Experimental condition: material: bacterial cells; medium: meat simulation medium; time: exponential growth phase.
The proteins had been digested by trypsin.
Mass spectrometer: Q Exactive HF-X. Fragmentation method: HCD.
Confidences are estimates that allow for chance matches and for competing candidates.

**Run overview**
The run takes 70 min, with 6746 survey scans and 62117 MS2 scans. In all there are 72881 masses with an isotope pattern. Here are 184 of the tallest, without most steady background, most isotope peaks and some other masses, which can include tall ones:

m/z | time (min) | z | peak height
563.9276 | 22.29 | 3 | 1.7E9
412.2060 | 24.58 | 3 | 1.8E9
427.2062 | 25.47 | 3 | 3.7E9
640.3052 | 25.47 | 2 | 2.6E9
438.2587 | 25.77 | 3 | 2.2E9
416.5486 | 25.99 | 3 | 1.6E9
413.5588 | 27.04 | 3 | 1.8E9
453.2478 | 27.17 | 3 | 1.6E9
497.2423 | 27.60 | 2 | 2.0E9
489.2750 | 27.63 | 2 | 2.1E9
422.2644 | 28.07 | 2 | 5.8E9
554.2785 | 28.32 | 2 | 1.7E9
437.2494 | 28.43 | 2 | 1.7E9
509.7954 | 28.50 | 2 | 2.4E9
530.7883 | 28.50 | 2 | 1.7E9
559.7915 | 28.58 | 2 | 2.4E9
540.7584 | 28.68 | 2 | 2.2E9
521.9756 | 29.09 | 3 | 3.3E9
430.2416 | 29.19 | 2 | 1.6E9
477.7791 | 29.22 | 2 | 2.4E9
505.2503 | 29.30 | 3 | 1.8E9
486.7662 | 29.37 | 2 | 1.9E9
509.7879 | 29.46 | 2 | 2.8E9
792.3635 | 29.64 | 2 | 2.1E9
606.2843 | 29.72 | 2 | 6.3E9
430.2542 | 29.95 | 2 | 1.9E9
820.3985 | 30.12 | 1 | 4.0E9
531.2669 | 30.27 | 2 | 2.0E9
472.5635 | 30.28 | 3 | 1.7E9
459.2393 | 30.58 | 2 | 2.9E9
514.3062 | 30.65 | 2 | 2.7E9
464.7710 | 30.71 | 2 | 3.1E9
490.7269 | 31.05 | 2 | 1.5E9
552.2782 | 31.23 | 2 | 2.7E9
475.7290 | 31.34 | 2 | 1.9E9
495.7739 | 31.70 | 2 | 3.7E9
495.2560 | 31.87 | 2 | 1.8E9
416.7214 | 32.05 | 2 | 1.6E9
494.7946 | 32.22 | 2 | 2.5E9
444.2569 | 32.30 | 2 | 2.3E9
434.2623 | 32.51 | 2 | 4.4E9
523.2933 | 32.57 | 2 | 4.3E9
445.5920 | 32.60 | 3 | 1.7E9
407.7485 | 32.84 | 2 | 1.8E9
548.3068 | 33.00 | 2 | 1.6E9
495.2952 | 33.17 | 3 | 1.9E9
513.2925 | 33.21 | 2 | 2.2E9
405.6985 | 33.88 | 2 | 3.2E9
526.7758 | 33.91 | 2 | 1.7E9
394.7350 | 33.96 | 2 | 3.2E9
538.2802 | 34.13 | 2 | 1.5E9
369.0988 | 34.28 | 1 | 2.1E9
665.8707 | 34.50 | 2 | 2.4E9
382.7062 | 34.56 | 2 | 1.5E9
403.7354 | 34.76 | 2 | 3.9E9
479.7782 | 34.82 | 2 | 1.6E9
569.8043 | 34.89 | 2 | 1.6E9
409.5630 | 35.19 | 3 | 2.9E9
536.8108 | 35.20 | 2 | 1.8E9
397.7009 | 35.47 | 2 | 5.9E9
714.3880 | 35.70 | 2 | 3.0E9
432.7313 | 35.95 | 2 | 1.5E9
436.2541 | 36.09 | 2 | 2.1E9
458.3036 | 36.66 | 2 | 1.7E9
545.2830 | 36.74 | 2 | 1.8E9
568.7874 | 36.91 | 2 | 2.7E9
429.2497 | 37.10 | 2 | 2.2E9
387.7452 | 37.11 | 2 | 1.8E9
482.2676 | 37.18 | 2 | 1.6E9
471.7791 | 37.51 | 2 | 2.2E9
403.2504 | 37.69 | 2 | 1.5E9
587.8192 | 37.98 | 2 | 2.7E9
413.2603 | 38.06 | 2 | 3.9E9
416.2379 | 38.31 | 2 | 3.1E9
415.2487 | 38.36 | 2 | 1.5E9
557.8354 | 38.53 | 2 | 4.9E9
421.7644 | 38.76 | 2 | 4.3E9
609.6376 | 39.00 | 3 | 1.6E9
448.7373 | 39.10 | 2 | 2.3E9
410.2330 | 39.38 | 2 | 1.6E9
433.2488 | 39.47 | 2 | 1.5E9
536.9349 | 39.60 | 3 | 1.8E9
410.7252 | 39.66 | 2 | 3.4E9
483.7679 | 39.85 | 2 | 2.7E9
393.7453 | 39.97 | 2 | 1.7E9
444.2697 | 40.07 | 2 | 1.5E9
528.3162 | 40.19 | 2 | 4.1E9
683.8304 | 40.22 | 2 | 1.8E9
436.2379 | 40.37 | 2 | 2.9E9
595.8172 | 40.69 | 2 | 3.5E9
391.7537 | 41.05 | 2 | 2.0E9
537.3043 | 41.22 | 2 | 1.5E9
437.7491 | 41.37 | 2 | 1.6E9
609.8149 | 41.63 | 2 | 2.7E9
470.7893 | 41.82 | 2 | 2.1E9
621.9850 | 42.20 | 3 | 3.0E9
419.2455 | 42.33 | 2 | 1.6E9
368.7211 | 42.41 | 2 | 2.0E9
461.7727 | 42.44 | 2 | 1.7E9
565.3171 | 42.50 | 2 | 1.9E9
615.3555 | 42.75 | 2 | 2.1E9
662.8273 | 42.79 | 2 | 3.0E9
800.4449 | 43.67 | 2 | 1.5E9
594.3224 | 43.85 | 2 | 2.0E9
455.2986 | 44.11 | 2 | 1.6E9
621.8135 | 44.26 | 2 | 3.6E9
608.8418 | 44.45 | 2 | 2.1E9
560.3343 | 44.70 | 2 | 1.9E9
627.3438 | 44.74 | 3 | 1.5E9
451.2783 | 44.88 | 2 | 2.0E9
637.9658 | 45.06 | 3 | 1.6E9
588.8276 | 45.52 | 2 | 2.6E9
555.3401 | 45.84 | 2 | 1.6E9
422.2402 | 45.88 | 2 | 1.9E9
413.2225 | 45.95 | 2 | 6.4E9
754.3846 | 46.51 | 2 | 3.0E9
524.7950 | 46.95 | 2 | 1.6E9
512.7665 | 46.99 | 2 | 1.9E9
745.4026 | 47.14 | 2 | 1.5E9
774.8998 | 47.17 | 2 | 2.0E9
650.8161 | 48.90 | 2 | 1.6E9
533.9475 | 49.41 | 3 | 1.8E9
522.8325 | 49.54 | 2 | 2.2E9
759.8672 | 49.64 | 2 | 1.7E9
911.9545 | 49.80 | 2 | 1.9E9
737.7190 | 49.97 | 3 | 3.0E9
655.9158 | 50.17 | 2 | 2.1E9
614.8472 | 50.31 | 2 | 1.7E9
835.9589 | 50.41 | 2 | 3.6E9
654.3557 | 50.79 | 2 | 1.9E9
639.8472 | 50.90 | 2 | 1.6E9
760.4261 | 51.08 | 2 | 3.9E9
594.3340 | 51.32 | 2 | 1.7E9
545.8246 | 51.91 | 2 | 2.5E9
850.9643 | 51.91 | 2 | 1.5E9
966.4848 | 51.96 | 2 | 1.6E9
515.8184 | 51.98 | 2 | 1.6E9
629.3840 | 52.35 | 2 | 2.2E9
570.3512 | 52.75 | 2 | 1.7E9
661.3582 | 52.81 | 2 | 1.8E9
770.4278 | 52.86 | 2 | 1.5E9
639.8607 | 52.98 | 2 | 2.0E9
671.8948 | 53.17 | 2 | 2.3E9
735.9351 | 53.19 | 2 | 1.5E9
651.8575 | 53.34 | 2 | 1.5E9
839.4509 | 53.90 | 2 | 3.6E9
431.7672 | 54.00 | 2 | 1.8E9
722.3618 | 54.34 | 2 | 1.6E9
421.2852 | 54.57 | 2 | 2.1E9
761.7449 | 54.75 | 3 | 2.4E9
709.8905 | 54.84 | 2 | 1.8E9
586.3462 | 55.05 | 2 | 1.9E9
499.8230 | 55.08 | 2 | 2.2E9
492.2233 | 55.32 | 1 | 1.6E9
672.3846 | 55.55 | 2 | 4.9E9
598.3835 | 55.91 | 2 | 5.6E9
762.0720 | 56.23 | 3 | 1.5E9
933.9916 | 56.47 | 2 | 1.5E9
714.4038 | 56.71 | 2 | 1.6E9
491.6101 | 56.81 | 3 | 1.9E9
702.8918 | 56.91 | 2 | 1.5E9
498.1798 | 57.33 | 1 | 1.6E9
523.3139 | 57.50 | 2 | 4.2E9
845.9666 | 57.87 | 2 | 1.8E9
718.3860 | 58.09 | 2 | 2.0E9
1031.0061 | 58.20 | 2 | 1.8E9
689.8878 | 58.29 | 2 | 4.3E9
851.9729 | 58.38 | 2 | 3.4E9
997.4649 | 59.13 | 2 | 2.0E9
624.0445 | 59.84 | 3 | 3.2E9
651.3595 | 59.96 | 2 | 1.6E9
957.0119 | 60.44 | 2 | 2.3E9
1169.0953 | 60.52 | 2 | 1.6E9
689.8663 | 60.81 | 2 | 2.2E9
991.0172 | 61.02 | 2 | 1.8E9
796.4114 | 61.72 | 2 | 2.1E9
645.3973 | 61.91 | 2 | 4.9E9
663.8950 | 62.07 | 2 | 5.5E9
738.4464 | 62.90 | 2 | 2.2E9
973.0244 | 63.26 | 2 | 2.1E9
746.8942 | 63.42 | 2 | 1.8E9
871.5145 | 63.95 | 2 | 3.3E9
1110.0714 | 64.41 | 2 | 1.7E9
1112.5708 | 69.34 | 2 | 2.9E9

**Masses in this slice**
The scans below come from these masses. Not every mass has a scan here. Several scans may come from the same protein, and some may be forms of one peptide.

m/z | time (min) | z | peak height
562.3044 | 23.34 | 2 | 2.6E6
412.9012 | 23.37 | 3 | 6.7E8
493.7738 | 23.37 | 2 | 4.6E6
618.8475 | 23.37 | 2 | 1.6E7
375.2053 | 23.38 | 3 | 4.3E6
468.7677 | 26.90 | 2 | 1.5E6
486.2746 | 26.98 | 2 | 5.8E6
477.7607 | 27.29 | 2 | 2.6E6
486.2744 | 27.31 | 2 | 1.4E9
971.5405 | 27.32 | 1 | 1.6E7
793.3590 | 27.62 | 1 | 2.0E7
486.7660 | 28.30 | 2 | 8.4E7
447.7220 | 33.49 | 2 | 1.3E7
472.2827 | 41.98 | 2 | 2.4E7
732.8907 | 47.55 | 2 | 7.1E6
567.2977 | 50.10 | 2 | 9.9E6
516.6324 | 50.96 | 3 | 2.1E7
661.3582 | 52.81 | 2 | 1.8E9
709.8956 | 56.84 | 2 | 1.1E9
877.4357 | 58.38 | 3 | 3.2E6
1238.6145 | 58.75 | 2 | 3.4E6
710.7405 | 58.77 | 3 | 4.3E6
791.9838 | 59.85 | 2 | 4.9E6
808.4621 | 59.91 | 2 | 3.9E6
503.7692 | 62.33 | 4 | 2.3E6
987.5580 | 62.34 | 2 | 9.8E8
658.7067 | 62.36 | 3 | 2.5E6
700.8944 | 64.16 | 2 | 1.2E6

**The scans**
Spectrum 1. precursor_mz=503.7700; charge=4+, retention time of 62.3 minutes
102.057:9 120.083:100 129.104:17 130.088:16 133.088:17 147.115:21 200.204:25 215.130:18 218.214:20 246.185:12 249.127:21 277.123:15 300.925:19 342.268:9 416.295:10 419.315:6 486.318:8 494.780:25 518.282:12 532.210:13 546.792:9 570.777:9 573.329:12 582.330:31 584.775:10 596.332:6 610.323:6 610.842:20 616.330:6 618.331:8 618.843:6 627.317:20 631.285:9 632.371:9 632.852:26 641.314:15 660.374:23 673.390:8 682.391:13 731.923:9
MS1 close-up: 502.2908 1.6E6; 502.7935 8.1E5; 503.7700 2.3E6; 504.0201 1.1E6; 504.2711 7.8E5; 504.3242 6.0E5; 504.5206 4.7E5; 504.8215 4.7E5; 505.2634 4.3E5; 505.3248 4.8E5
Proposed sequence: FEDGTVVTPALLVESGIVK plus a calcium ion in place of two protons (+37.947 Da), site not determined
Conf.: tentative
Assignments: 102.057 (immonium E), 120.083 (immonium F), 129.104 (y1-H2O), 130.088 (y1-NH3), 147.115 (y1), 246.185 (y2), 249.127 (a2), 277.123 (b2), 416.295 (y4), 532.210 (b5-H2O), 573.329 (y11-H2O++), 582.330 (y11++), 631.285 (b6-H2O), 632.852 (y12++), 673.390 (y13-H2O++), 682.391 (y13++), 731.923 (y14++)

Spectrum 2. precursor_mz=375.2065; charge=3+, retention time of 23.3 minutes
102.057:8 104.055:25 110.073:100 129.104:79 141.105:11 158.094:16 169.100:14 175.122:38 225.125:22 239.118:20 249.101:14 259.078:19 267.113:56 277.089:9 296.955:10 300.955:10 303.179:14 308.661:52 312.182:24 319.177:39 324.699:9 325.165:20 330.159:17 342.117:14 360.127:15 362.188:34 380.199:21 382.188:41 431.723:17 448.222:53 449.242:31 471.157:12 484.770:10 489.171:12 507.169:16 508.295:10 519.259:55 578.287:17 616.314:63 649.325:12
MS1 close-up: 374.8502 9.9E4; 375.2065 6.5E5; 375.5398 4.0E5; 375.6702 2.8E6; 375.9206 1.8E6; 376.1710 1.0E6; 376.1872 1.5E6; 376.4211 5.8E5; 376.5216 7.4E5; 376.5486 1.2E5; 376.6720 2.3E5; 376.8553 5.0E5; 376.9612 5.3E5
Proposed sequence: HELKPAEGSR
Conf.: confident
Assignments: 102.057 (immonium E), 110.073 (immonium H), 141.105 (internal-PA-CO), 158.094 (y1-NH3), 169.100 (internal-PA), 175.122 (y1), 239.118 (a2), 249.101 (b2-H2O), 267.113 (b2), 303.179 (b5++), 308.661 (y6++), 319.177 (y3), 362.188 (b3-H2O), 380.199 (b3), 448.222 (y4), 484.770 (y9-H2O++), 508.295 (b4), 519.259 (y5), 616.314 (y6)

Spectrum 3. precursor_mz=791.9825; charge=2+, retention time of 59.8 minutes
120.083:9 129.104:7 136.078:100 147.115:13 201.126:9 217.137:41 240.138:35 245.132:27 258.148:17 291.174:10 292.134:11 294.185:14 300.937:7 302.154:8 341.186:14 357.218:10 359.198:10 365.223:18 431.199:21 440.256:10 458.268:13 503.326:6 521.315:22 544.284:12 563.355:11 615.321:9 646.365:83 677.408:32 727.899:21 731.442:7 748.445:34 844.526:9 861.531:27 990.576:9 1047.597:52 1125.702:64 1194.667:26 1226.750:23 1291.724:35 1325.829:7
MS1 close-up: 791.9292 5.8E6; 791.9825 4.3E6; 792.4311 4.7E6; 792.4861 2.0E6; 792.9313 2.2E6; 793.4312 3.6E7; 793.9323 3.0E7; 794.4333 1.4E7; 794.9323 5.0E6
Proposed sequence: GTVVTPALLVESGIVK
Conf.: fairly confident
Assignments: 129.104 (y1-H2O), 147.115 (y1), 240.138 (b3-H2O), 258.148 (b3), 357.218 (b4), 440.256 (b5-H2O), 458.268 (b5), 503.326 (y5), 563.355 (y11++), 731.442 (y7), 844.526 (y8), 1125.702 (y11), 1226.750 (y12), 1325.829 (y13)

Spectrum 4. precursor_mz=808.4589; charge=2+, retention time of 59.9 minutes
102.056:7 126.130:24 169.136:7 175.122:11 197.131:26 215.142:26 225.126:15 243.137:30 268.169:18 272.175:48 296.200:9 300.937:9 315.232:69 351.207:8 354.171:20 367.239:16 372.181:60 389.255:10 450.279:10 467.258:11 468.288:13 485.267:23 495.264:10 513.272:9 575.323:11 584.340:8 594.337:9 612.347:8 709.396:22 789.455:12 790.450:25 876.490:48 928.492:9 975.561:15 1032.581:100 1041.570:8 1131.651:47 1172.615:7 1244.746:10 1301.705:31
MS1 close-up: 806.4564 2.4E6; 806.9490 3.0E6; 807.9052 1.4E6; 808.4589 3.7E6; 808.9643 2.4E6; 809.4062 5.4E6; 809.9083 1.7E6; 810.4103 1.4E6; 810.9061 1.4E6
Proposed sequence: EIEIVGVSTIADTLR
Conf.: confident
Assignments: 102.056 (a1), 175.122 (y1), 215.142 (a2), 225.126 (b2-H2O), 243.137 (b2), 354.171 (b3-H2O), 372.181 (b3), 389.255 (y3), 467.258 (b4-H2O), 485.267 (b4), 575.323 (y5), 584.340 (b5), 789.455 (y7), 876.490 (y8), 975.561 (y9), 1032.581 (y10), 1131.651 (y11), 1244.746 (y12)

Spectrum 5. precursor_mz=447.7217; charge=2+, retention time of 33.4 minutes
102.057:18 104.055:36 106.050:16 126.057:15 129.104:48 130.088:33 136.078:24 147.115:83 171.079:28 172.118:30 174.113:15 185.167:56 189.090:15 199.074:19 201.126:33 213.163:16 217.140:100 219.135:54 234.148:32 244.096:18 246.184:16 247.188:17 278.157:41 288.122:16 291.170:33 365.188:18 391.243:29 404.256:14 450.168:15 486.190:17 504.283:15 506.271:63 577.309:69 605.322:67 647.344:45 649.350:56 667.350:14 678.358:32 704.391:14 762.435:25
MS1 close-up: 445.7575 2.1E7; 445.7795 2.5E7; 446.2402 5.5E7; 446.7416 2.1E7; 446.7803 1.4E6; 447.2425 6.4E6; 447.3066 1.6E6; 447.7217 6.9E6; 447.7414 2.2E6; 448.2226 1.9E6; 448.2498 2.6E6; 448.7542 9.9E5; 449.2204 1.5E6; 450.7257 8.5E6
Proposed sequence: ESTADLMK
Conf.: confident
Assignments: 102.057 (a1), 104.055 (immonium M), 129.104 (y1-H2O), 130.088 (y1-NH3), 147.115 (y1), 189.090 (a2), 199.074 (b2-H2O), 278.157 (y2), 288.122 (internal-TAD), 391.243 (y3), 486.190 (b5-H2O), 506.271 (y4), 577.309 (y5), 678.358 (y6)

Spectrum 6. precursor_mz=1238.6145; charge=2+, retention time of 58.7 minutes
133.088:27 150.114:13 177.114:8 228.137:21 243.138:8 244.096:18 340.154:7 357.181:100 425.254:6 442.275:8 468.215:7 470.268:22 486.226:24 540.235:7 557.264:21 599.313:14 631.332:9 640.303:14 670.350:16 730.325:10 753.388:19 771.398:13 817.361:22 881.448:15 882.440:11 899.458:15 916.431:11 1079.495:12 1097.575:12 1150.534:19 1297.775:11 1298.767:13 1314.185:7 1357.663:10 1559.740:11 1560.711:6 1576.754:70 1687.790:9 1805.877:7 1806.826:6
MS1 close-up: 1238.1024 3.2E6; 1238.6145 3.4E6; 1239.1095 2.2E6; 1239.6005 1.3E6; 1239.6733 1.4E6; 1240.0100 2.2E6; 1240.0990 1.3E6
Proposed sequence: none found

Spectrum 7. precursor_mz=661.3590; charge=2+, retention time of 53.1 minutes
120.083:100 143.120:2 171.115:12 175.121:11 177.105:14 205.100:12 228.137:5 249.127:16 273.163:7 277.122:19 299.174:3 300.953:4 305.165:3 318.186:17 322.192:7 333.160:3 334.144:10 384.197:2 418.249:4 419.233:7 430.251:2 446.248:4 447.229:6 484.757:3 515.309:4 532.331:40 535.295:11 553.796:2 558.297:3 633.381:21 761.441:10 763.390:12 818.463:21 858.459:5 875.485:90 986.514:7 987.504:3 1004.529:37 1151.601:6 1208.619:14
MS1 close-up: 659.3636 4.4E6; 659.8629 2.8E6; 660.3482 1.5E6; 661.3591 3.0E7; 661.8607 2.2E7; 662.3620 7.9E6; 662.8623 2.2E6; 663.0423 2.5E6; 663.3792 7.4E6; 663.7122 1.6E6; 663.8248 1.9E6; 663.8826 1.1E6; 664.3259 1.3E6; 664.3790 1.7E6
Proposed sequence: LGFEGGQTPLFR
Conf.: confident
Assignments: 120.083 (immonium F), 143.120 (a2), 171.115 (b2), 175.121 (y1), 177.105 (internal-GF-CO), 205.100 (internal-GF), 249.127 (internal-FE-CO), 277.122 (internal-FE), 305.165 (y2-NH3), 318.186 (b3), 322.192 (y2), 334.144 (internal-GFE), 418.249 (y3-NH3), 419.233 (a4), 447.229 (b4), 515.309 (y4-NH3), 532.331 (y4), 633.381 (y5), 761.441 (y6), 818.463 (y7), 858.459 (y8-NH3), 875.485 (y8), 986.514 (y9-H2O), 987.504 (y9-NH3), 1004.529 (y9), 1151.601 (y10), 1208.619 (y11)

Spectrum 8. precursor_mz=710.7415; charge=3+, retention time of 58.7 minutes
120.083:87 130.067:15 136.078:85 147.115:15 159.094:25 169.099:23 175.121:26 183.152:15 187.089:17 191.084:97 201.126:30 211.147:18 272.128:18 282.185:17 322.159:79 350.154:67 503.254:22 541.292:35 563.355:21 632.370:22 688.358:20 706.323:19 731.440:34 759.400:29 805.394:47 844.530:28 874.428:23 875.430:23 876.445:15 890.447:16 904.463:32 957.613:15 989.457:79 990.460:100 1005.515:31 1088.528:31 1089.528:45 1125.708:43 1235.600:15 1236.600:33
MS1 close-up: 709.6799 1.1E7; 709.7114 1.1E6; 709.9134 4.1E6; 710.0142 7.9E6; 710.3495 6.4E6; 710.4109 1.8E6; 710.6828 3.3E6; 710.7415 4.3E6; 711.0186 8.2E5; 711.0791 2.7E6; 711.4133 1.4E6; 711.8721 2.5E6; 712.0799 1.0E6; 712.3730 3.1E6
Relative to scan 3, the neutral mass is about 547.25 Da heavier. Recurring here: scan 3's y1, y7, y8, y11 and y11++. Shifted by that mass: scan 3's b3 to 805.394 (b7 here), b4 to 904.463 (b8 here), b5 to 1005.515 (b9 here).
Proposed sequence: RFEDGTVVTPALLVESGIVK
Conf.: fairly confident
Assignments: 120.083 (immonium F), 147.115 (y1), 282.185 (internal-PAL), 503.254 (b9++), 563.355 (y11++), 632.370 (y6), 706.323 (b6), 731.440 (y7), 805.394 (b7), 844.530 (y8), 904.463 (b8), 957.613 (y9), 1005.515 (b9), 1125.708 (y11)

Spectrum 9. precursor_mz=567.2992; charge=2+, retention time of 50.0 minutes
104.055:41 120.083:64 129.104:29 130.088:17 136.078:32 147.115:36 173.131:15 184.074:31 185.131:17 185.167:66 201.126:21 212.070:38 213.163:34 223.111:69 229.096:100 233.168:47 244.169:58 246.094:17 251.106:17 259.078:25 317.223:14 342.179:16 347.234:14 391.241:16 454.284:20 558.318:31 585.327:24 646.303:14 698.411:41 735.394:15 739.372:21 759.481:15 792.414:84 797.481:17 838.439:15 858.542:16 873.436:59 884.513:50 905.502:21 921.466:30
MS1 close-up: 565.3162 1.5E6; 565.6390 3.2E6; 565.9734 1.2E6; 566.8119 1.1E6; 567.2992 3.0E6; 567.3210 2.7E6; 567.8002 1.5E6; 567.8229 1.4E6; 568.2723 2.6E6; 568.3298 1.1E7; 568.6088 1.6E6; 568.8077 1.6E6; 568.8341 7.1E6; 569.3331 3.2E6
Proposed sequence: NNIGGWTFPK
Conf.: confident
Assignments: 120.083 (immonium F), 129.104 (y1-H2O), 130.088 (y1-NH3), 147.115 (y1), 212.070 (b2-NH3), 229.096 (b2), 244.169 (y2), 342.179 (b3), 391.241 (y3), 735.394 (y6), 792.414 (y7), 905.502 (y8)

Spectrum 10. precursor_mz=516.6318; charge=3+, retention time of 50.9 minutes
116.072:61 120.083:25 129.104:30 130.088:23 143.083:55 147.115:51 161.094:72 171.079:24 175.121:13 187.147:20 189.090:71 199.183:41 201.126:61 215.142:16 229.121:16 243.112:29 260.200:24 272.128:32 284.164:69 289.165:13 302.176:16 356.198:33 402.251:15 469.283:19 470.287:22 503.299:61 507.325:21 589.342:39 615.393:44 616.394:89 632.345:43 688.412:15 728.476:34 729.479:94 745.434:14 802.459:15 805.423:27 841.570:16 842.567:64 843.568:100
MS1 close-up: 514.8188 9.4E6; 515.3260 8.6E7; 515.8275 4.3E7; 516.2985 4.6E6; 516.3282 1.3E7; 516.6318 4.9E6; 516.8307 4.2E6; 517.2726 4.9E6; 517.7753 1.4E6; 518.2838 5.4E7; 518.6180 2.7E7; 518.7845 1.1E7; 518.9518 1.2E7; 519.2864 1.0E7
Proposed sequence: KEFAIVNLETLNR picked at isotope +1
Conf.: confident
Assignments: 120.083 (immonium F), 175.121 (y1), 289.165 (y2), 402.251 (y3), 503.299 (y4), 589.342 (b5), 632.345 (y5), 688.412 (b6), 745.434 (y6), 802.459 (b7)

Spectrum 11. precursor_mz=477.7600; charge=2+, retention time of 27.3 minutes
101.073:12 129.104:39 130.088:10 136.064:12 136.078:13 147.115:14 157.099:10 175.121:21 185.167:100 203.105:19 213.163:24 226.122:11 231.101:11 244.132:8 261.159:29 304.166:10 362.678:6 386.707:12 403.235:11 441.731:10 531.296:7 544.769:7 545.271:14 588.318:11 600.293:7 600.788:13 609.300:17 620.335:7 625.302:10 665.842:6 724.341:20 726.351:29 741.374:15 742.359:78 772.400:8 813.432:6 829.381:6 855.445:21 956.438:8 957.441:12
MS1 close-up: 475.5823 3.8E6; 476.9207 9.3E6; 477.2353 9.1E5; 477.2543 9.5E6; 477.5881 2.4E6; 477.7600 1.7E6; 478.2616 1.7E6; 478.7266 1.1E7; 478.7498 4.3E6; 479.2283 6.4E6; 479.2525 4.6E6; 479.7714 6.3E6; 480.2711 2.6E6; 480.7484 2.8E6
Proposed sequence: VLGN(-nh3)GQVER
Conf.: leaning
Assignments: 101.073 (immonium Q), 175.121 (y1), 185.167 (a2), 213.163 (b2), 304.166 (y2), 362.678 (y7-H2O++), 403.235 (y3), 531.296 (y4), 588.318 (y5), 724.341 (y7-H2O), 742.359 (y7), 855.445 (y8)

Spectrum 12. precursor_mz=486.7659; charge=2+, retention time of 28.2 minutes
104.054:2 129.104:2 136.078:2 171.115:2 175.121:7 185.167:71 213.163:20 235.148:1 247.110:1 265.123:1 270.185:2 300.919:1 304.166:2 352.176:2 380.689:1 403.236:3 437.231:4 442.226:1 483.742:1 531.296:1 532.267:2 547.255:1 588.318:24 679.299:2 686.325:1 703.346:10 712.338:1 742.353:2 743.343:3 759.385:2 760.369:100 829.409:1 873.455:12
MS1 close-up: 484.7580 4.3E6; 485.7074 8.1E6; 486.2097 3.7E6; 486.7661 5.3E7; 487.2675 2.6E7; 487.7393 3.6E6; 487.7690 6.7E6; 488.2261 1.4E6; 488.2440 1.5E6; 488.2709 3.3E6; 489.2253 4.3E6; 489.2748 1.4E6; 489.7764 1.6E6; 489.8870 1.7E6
Proposed sequence: VLGN(deam)GQVER
Conf.: confident
Assignments: 171.115 (internal-LG), 175.121 (y1), 185.167 (a2), 213.163 (b2), 270.185 (b3), 304.166 (y2), 352.176 (y6++), 380.689 (y7++), 403.236 (y3), 437.231 (y8++), 531.296 (y4), 588.318 (y5), 686.325 (y6-NH3), 703.346 (y6), 742.353 (y7-H2O), 743.343 (y7-NH3), 760.369 (y7), 873.455 (y8)

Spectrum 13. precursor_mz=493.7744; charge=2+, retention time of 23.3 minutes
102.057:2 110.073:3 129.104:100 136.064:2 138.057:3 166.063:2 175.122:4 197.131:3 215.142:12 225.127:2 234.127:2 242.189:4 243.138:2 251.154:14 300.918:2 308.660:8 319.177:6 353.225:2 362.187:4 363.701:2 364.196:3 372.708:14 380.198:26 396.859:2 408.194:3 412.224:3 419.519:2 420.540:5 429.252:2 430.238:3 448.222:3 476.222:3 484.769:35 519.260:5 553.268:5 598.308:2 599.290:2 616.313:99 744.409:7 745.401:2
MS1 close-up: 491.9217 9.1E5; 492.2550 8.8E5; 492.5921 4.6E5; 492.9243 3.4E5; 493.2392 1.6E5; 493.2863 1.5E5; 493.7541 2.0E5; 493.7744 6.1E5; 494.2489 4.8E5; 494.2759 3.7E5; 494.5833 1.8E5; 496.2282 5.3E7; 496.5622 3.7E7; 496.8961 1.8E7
Compared with scan 2, the neutral mass is about 137.06 Da lighter. The two peak together, so the shorter may have broken off the longer in the ion source. The peaks in common include that scan's y1, y3, y4, y5, y6 and y6++. Moved by the same mass: that scan's b3 to 243.138 (b2 here).
Proposed sequence: ELKPAEGSR
Conf.: confident
Assignments: 102.057 (a1), 175.122 (y1), 215.142 (a2), 225.127 (b2-H2O), 242.189 (internal-LK), 243.138 (b2), 308.660 (y6++), 319.177 (y3), 353.225 (b3-H2O), 363.701 (y7-H2O++), 364.196 (y7-NH3++), 372.708 (y7++), 429.252 (y8++), 448.222 (y4), 484.769 (precursor-H2O++), 519.260 (y5), 598.308 (y6-H2O), 599.290 (y6-NH3), 616.313 (y6), 744.409 (y7)

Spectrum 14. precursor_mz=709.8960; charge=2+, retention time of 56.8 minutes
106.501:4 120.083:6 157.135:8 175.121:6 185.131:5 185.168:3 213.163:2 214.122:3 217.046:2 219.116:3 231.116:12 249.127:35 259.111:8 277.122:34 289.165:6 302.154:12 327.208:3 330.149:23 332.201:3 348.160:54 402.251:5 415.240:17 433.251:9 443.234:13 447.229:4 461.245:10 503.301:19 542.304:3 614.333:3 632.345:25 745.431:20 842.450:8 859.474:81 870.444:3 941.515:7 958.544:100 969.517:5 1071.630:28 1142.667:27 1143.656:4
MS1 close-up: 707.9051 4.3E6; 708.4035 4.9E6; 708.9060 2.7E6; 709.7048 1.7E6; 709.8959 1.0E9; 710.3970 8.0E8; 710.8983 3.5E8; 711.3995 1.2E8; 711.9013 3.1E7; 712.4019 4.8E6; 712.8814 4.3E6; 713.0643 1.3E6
Proposed sequence: EFAIVNLETLNR
Conf.: confident
Assignments: 120.083 (immonium F), 157.135 (internal-AI-CO), 175.121 (y1), 185.131 (internal-AI), 185.168 (internal-IV-CO), 213.163 (internal-IV), 214.122 (internal-VN), 219.116 (internal-FA), 249.127 (a2), 259.111 (b2-H2O), 277.122 (b2), 289.165 (y2), 327.208 (internal-IVN), 330.149 (b3-H2O), 332.201 (internal-FAI), 348.160 (b3), 402.251 (y3), 433.251 (a4), 443.234 (b4-H2O), 461.245 (b4), 503.301 (y4), 542.304 (b5-H2O), 614.333 (y5-H2O), 632.345 (y5), 745.431 (y6), 842.450 (y7-NH3), 859.474 (y7), 941.515 (y8-NH3), 958.544 (y8), 1071.630 (y9), 1142.667 (y10)

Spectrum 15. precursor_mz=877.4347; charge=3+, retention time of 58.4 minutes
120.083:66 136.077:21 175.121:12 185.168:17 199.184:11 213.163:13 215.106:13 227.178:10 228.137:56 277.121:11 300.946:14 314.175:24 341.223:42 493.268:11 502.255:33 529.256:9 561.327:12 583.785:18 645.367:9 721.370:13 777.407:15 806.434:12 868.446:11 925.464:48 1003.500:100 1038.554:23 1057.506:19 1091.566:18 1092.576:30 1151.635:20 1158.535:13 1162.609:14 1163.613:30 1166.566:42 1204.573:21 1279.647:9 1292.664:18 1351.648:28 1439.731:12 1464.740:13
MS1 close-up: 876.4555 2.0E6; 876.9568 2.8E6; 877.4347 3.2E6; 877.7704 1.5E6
Proposed sequence: ADRLEVNGSDFFIYPETDMAAIR
Conf.: fairly confident
Assignments: 120.083 (immonium F), 136.077 (immonium Y), 175.121 (y1), 502.255 (y9++), 529.256 (b10++), 561.327 (y5), 583.785 (y10++), 777.407 (y7), 1003.500 (y9), 1057.506 (b10), 1166.566 (y10), 1204.573 (b11), 1279.647 (y11), 1351.648 (b12), 1464.740 (b13)
Another precursor seems to contribute: VDVFEAGDIVDVTGTSK [z=2] - 215.106 (b2), 314.175 (b3), 493.268 (y5), 806.434 (y8), 1091.566 (y11), 1162.609 (y12)

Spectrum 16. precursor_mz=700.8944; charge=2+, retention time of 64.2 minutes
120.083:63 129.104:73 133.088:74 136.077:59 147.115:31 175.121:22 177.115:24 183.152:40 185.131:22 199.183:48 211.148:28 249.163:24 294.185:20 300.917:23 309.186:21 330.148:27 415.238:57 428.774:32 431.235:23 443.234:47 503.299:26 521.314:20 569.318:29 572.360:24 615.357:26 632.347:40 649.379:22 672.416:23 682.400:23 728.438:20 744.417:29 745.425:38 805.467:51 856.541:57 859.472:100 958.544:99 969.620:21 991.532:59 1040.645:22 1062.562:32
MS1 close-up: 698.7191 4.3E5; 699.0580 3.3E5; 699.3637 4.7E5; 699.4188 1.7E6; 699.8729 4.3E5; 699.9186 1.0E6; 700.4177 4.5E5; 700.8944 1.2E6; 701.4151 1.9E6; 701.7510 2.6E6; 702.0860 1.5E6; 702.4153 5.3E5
Relative to scan 14, this peptide measures about 18.00 Da lighter. Shared peaks include scan 14's y1, y4, y5, y6, y7 and y8. Moved by the same mass: scan 14's b3 to 330.148, b4 to 443.234.
Proposed sequence: (pyro)-EFAIVNLETLNR
Conf.: leaning
Assignments: 120.083 (immonium F), 175.121 (y1), 330.148 (b3), 415.238 (a4), 443.234 (b4), 503.299 (y4), 632.347 (y5), 745.425 (y6), 859.472 (y7), 958.544 (y8)

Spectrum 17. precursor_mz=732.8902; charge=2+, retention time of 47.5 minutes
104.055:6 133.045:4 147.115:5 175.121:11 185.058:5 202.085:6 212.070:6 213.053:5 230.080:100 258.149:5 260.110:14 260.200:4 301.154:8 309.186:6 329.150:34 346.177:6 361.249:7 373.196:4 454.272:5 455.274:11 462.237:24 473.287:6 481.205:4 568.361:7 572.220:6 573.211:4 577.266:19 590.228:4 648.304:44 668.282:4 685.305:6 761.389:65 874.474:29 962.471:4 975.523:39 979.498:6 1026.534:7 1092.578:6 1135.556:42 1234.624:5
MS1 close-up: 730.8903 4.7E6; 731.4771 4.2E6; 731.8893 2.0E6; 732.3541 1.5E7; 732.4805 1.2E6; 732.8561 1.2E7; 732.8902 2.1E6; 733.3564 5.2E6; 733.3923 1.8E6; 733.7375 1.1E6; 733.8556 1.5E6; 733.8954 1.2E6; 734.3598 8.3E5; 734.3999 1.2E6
Proposed sequence: AGMLLQNQDAYLK
Conf.: fairly confident
Assignments: 104.055 (immonium M), 147.115 (y1), 260.110 (b3), 260.200 (y2), 373.196 (b4), 962.471 (y8-NH3), 979.498 (y8), 1092.578 (y9)
Another precursor seems to contribute: DNVC(cam)TIIADSAER [z=2] - 175.121 (y1), 230.080 (b2), 329.150 (b3), 462.237 (y4), 577.266 (y5), 590.228 (b5), 648.304 (y6), 761.389 (y7), 874.474 (y8), 975.523 (y9), 1135.556 (y10), 1234.624 (y11)

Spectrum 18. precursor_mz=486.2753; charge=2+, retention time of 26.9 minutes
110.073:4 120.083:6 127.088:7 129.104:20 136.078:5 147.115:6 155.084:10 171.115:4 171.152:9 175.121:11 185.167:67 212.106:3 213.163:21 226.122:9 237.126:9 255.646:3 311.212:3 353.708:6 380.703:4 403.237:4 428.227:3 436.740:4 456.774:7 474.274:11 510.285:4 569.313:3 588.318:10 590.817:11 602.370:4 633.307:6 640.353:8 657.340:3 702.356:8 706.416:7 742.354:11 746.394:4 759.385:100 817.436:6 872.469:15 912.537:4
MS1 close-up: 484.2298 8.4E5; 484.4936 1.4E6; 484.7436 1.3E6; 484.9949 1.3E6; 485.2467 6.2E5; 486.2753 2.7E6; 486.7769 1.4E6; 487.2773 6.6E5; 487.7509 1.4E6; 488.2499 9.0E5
Against scan 12, the neutral mass is about 0.98 Da lighter. Shared peaks include that scan's b2, y1, y3 and y5. Shifted by that mass, divided by the ion's charge: scan 12's y6 to 702.356, y7 to 759.385, y8 to 872.469, y8++ to 436.740.
Proposed sequence: VLGNGQVER
Conf.: confident
Assignments: 171.115 (internal-LG), 175.121 (y1), 185.167 (a2), 213.163 (b2), 403.237 (y3), 428.227 (y8-NH3++), 436.740 (y8++), 569.313 (b6), 588.318 (y5), 702.356 (y6), 742.354 (y7-NH3), 759.385 (y7), 872.469 (y8)

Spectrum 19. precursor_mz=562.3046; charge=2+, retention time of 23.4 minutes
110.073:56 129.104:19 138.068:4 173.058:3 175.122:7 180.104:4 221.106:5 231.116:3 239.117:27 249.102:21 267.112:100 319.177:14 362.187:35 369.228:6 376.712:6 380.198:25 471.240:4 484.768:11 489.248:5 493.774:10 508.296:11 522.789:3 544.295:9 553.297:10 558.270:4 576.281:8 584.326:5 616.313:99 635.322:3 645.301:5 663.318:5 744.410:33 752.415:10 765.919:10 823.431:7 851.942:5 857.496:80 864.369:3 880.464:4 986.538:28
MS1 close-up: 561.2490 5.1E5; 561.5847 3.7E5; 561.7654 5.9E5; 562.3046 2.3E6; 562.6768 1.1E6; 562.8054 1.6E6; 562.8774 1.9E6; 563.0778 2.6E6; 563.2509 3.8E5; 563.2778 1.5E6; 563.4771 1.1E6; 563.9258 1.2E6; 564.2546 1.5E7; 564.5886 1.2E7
Same neutral mass as scan 2, at another charge and at about the same time. Shared peaks include scan 2's b2, b3, b4, y1, y3 and y6.
Proposed sequence: HELKPAEGSR
Conf.: confident
Assignments: 110.073 (immonium H), 175.122 (y1), 239.117 (a2), 249.102 (b2-H2O), 267.112 (b2), 319.177 (y3), 362.187 (b3-H2O), 380.198 (b3), 484.768 (y9-H2O++), 493.774 (y9++), 508.296 (b4), 553.297 (precursor-H2O++), 616.313 (y6), 744.410 (y7), 857.496 (y8), 986.538 (y9)

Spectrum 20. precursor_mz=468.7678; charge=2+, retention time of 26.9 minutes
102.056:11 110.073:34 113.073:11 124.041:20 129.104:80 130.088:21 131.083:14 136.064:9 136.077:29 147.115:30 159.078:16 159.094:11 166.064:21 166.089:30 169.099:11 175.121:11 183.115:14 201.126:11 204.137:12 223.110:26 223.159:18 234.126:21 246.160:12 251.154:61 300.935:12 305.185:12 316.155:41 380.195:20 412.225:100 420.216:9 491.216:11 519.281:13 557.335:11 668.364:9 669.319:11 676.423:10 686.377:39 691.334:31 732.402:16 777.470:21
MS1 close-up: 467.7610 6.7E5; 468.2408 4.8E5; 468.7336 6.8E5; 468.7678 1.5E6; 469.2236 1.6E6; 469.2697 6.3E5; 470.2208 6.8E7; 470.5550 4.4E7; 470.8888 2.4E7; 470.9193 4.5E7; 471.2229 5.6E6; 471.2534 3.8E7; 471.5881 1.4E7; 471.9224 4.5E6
Proposed sequence: LHELKPAE
Conf.: fairly confident
Assignments: 102.056 (immonium E), 110.073 (immonium H), 223.159 (a2), 251.154 (b2), 316.155 (y3), 380.195 (b3), 412.225 (y7++), 557.335 (y5), 668.364 (y6-H2O), 686.377 (y6)

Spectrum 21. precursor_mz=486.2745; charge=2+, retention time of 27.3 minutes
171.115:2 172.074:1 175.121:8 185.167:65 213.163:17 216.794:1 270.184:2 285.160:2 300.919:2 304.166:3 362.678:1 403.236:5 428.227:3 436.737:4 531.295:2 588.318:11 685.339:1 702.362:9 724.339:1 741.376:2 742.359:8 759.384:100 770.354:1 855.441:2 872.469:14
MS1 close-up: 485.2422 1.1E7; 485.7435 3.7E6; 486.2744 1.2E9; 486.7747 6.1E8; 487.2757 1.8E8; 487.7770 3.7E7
The same precursor as scan 18 and at about the same time. Recurring here: scan 18's b2, y1, y3, y5, y6, y7, y8 and y8++.
Proposed sequence: VLGNGQVER
Conf.: confident
Assignments: 171.115 (internal-LG), 172.074 (internal-GN), 175.121 (y1), 185.167 (a2), 213.163 (b2), 270.184 (b3), 285.160 (internal-LGN), 304.166 (y2), 403.236 (y3), 428.227 (y8-NH3++), 436.737 (y8++), 531.295 (y4), 588.318 (y5), 685.339 (y6-NH3), 702.362 (y6), 741.376 (y7-H2O), 742.359 (y7-NH3), 759.384 (y7), 855.441 (y8-NH3), 872.469 (y8)

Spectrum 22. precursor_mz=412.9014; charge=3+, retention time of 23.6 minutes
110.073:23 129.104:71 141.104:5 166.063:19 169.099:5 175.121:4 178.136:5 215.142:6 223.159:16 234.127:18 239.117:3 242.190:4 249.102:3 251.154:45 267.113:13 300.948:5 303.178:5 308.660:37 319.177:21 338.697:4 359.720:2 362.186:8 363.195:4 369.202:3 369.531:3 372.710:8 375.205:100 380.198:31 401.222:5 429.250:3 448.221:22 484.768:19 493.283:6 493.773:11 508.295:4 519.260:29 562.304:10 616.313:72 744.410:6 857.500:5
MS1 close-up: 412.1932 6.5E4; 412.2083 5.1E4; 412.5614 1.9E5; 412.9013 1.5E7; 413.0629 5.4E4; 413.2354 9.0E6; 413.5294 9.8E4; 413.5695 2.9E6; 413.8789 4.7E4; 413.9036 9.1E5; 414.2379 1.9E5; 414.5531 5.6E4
Relative to scan 2, this peptide measures about 113.08 Da heavier. The two peak together, so the shorter may have broken off the longer in the ion source. The peaks in common include scan 2's y1, y3, y4, y5, y6 and y6++. Shifted by that mass, divided by the ion's charge: scan 2's b2 to 380.198 (b3 here), b3 to 493.283 (b4 here), b5++ to 359.720 (b6++ here).
Proposed sequence: LHELKPAEGSR
Conf.: confident
Assignments: 110.073 (immonium H), 141.104 (internal-PA-CO), 169.099 (internal-PA), 175.121 (y1), 223.159 (a2), 239.117 (internal-HE-CO), 242.190 (internal-LK), 249.102 (internal-HE-H2O), 251.154 (b2), 267.113 (internal-HE), 308.660 (y6++), 319.177 (y3), 359.720 (b6++), 362.186 (b3-H2O), 372.710 (y7++), 375.205 (y10+++), 380.198 (b3), 429.250 (y8++), 448.221 (y4), 484.768 (y9-H2O++), 493.283 (b4), 493.773 (y9++), 508.295 (internal-HELK), 519.260 (y5), 562.304 (y10++), 616.313 (y6), 744.410 (y7), 857.500 (y8)

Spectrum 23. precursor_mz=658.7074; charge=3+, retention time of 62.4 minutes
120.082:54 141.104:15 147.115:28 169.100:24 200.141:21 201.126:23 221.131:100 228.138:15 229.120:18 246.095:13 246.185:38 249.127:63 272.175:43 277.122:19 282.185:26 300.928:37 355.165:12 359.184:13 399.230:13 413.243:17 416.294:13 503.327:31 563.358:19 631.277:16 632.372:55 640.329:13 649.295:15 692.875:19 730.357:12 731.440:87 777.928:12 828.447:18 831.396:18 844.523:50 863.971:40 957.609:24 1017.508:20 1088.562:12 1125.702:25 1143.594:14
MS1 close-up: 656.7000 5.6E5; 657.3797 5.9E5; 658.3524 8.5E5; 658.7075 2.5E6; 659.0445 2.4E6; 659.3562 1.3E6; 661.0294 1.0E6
Relative to scan 8, the neutral mass is about 156.10 Da lighter. Shared peaks include that scan's y1, y6, y7, y8, y9, y11 and y11++. Shifted by that mass: scan 8's b7 to 649.295 (b6 here).
Proposed sequence: FEDGTVVTPALLVESGIVK
Conf.: confident
Assignments: 120.082 (immonium F), 141.104 (internal-PA-CO), 147.115 (y1), 169.100 (internal-PA), 201.126 (internal-TV), 229.120 (internal-VE), 246.185 (y2), 249.127 (a2), 277.122 (b2), 282.185 (internal-PAL), 416.294 (y4), 503.327 (y5), 563.358 (y11++), 631.277 (b6-H2O), 632.372 (y6), 649.295 (b6), 730.357 (b7-H2O), 731.440 (y7), 831.396 (b8-H2O), 844.523 (y8), 957.609 (y9), 1017.508 (b10), 1125.702 (y11)

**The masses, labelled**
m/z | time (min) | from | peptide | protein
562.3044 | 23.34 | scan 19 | HELKPAEGSR | rplO
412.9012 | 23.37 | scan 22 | LHELKPAEGSR | rplO
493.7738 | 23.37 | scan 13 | ELKPAEGSR | rplO
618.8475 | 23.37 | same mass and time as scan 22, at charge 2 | LHELKPAEGSR | rplO
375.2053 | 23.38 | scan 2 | HELKPAEGSR | rplO
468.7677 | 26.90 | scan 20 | LHELKPAE | rplO
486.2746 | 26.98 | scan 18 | VLGNGQVER | rplO
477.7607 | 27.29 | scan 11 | VLGN(-nh3)GQVER (uncertain) | rplO, if the peptide is right
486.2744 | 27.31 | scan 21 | VLGNGQVER | rplO
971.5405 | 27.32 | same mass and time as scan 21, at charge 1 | VLGNGQVER | rplO
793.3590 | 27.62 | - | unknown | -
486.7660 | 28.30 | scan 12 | VLGN(deam)GQVER | rplO
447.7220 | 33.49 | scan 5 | ESTADLMK | radA
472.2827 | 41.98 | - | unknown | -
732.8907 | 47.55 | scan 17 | AGMLLQNQDAYLK | radA
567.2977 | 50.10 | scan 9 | NNIGGWTFPK | radA
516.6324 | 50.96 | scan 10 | KEFAIVNLETLNR picked at isotope +1 | rplO
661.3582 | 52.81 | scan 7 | LGFEGGQTPLFR | rplO
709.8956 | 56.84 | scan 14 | EFAIVNLETLNR | rplO
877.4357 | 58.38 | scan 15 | ADRLEVNGSDFFIYPETDMAAIR | radA
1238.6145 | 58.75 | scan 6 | unknown | -
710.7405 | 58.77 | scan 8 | RFEDGTVVTPALLVESGIVK | rplO
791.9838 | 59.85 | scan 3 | GTVVTPALLVESGIVK | rplO
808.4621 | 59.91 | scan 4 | EIEIVGVSTIADTLR | radA
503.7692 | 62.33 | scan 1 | FEDGTVVTPALLVESGIVK and a calcium ion in place of two protons (+37.947 Da), position not fixed by the fragments (only a guess) | rplO, if the peptide is right
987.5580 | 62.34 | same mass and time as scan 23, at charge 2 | FEDGTVVTPALLVESGIVK | rplO
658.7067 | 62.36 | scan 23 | FEDGTVVTPALLVESGIVK | rplO
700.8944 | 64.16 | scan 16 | (pyro)-EFAIVNLETLNR (uncertain) | rplO, if the peptide is right

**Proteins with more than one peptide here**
- Scans 2, 3, 7, 8, 10, 12, 13, 14, 18, 19, 20, 21, 22 and 23: 11 peptides of Large ribosomal subunit protein uL15 (rplO, A0A2R7ZUT6). These scans cover residues 3-13, 48-59, 72-103 and 111-119 of its 146 residues. Scans 1, 11 and 16 may belong here too.
- Scans 4, 5, 9, 15 and 17: 5 peptides of DNA repair protein RadA (radA, A0A5F0MG94). These scans cover residues 137-159, 195-202, 345-357 and 428-452 of its 458 residues.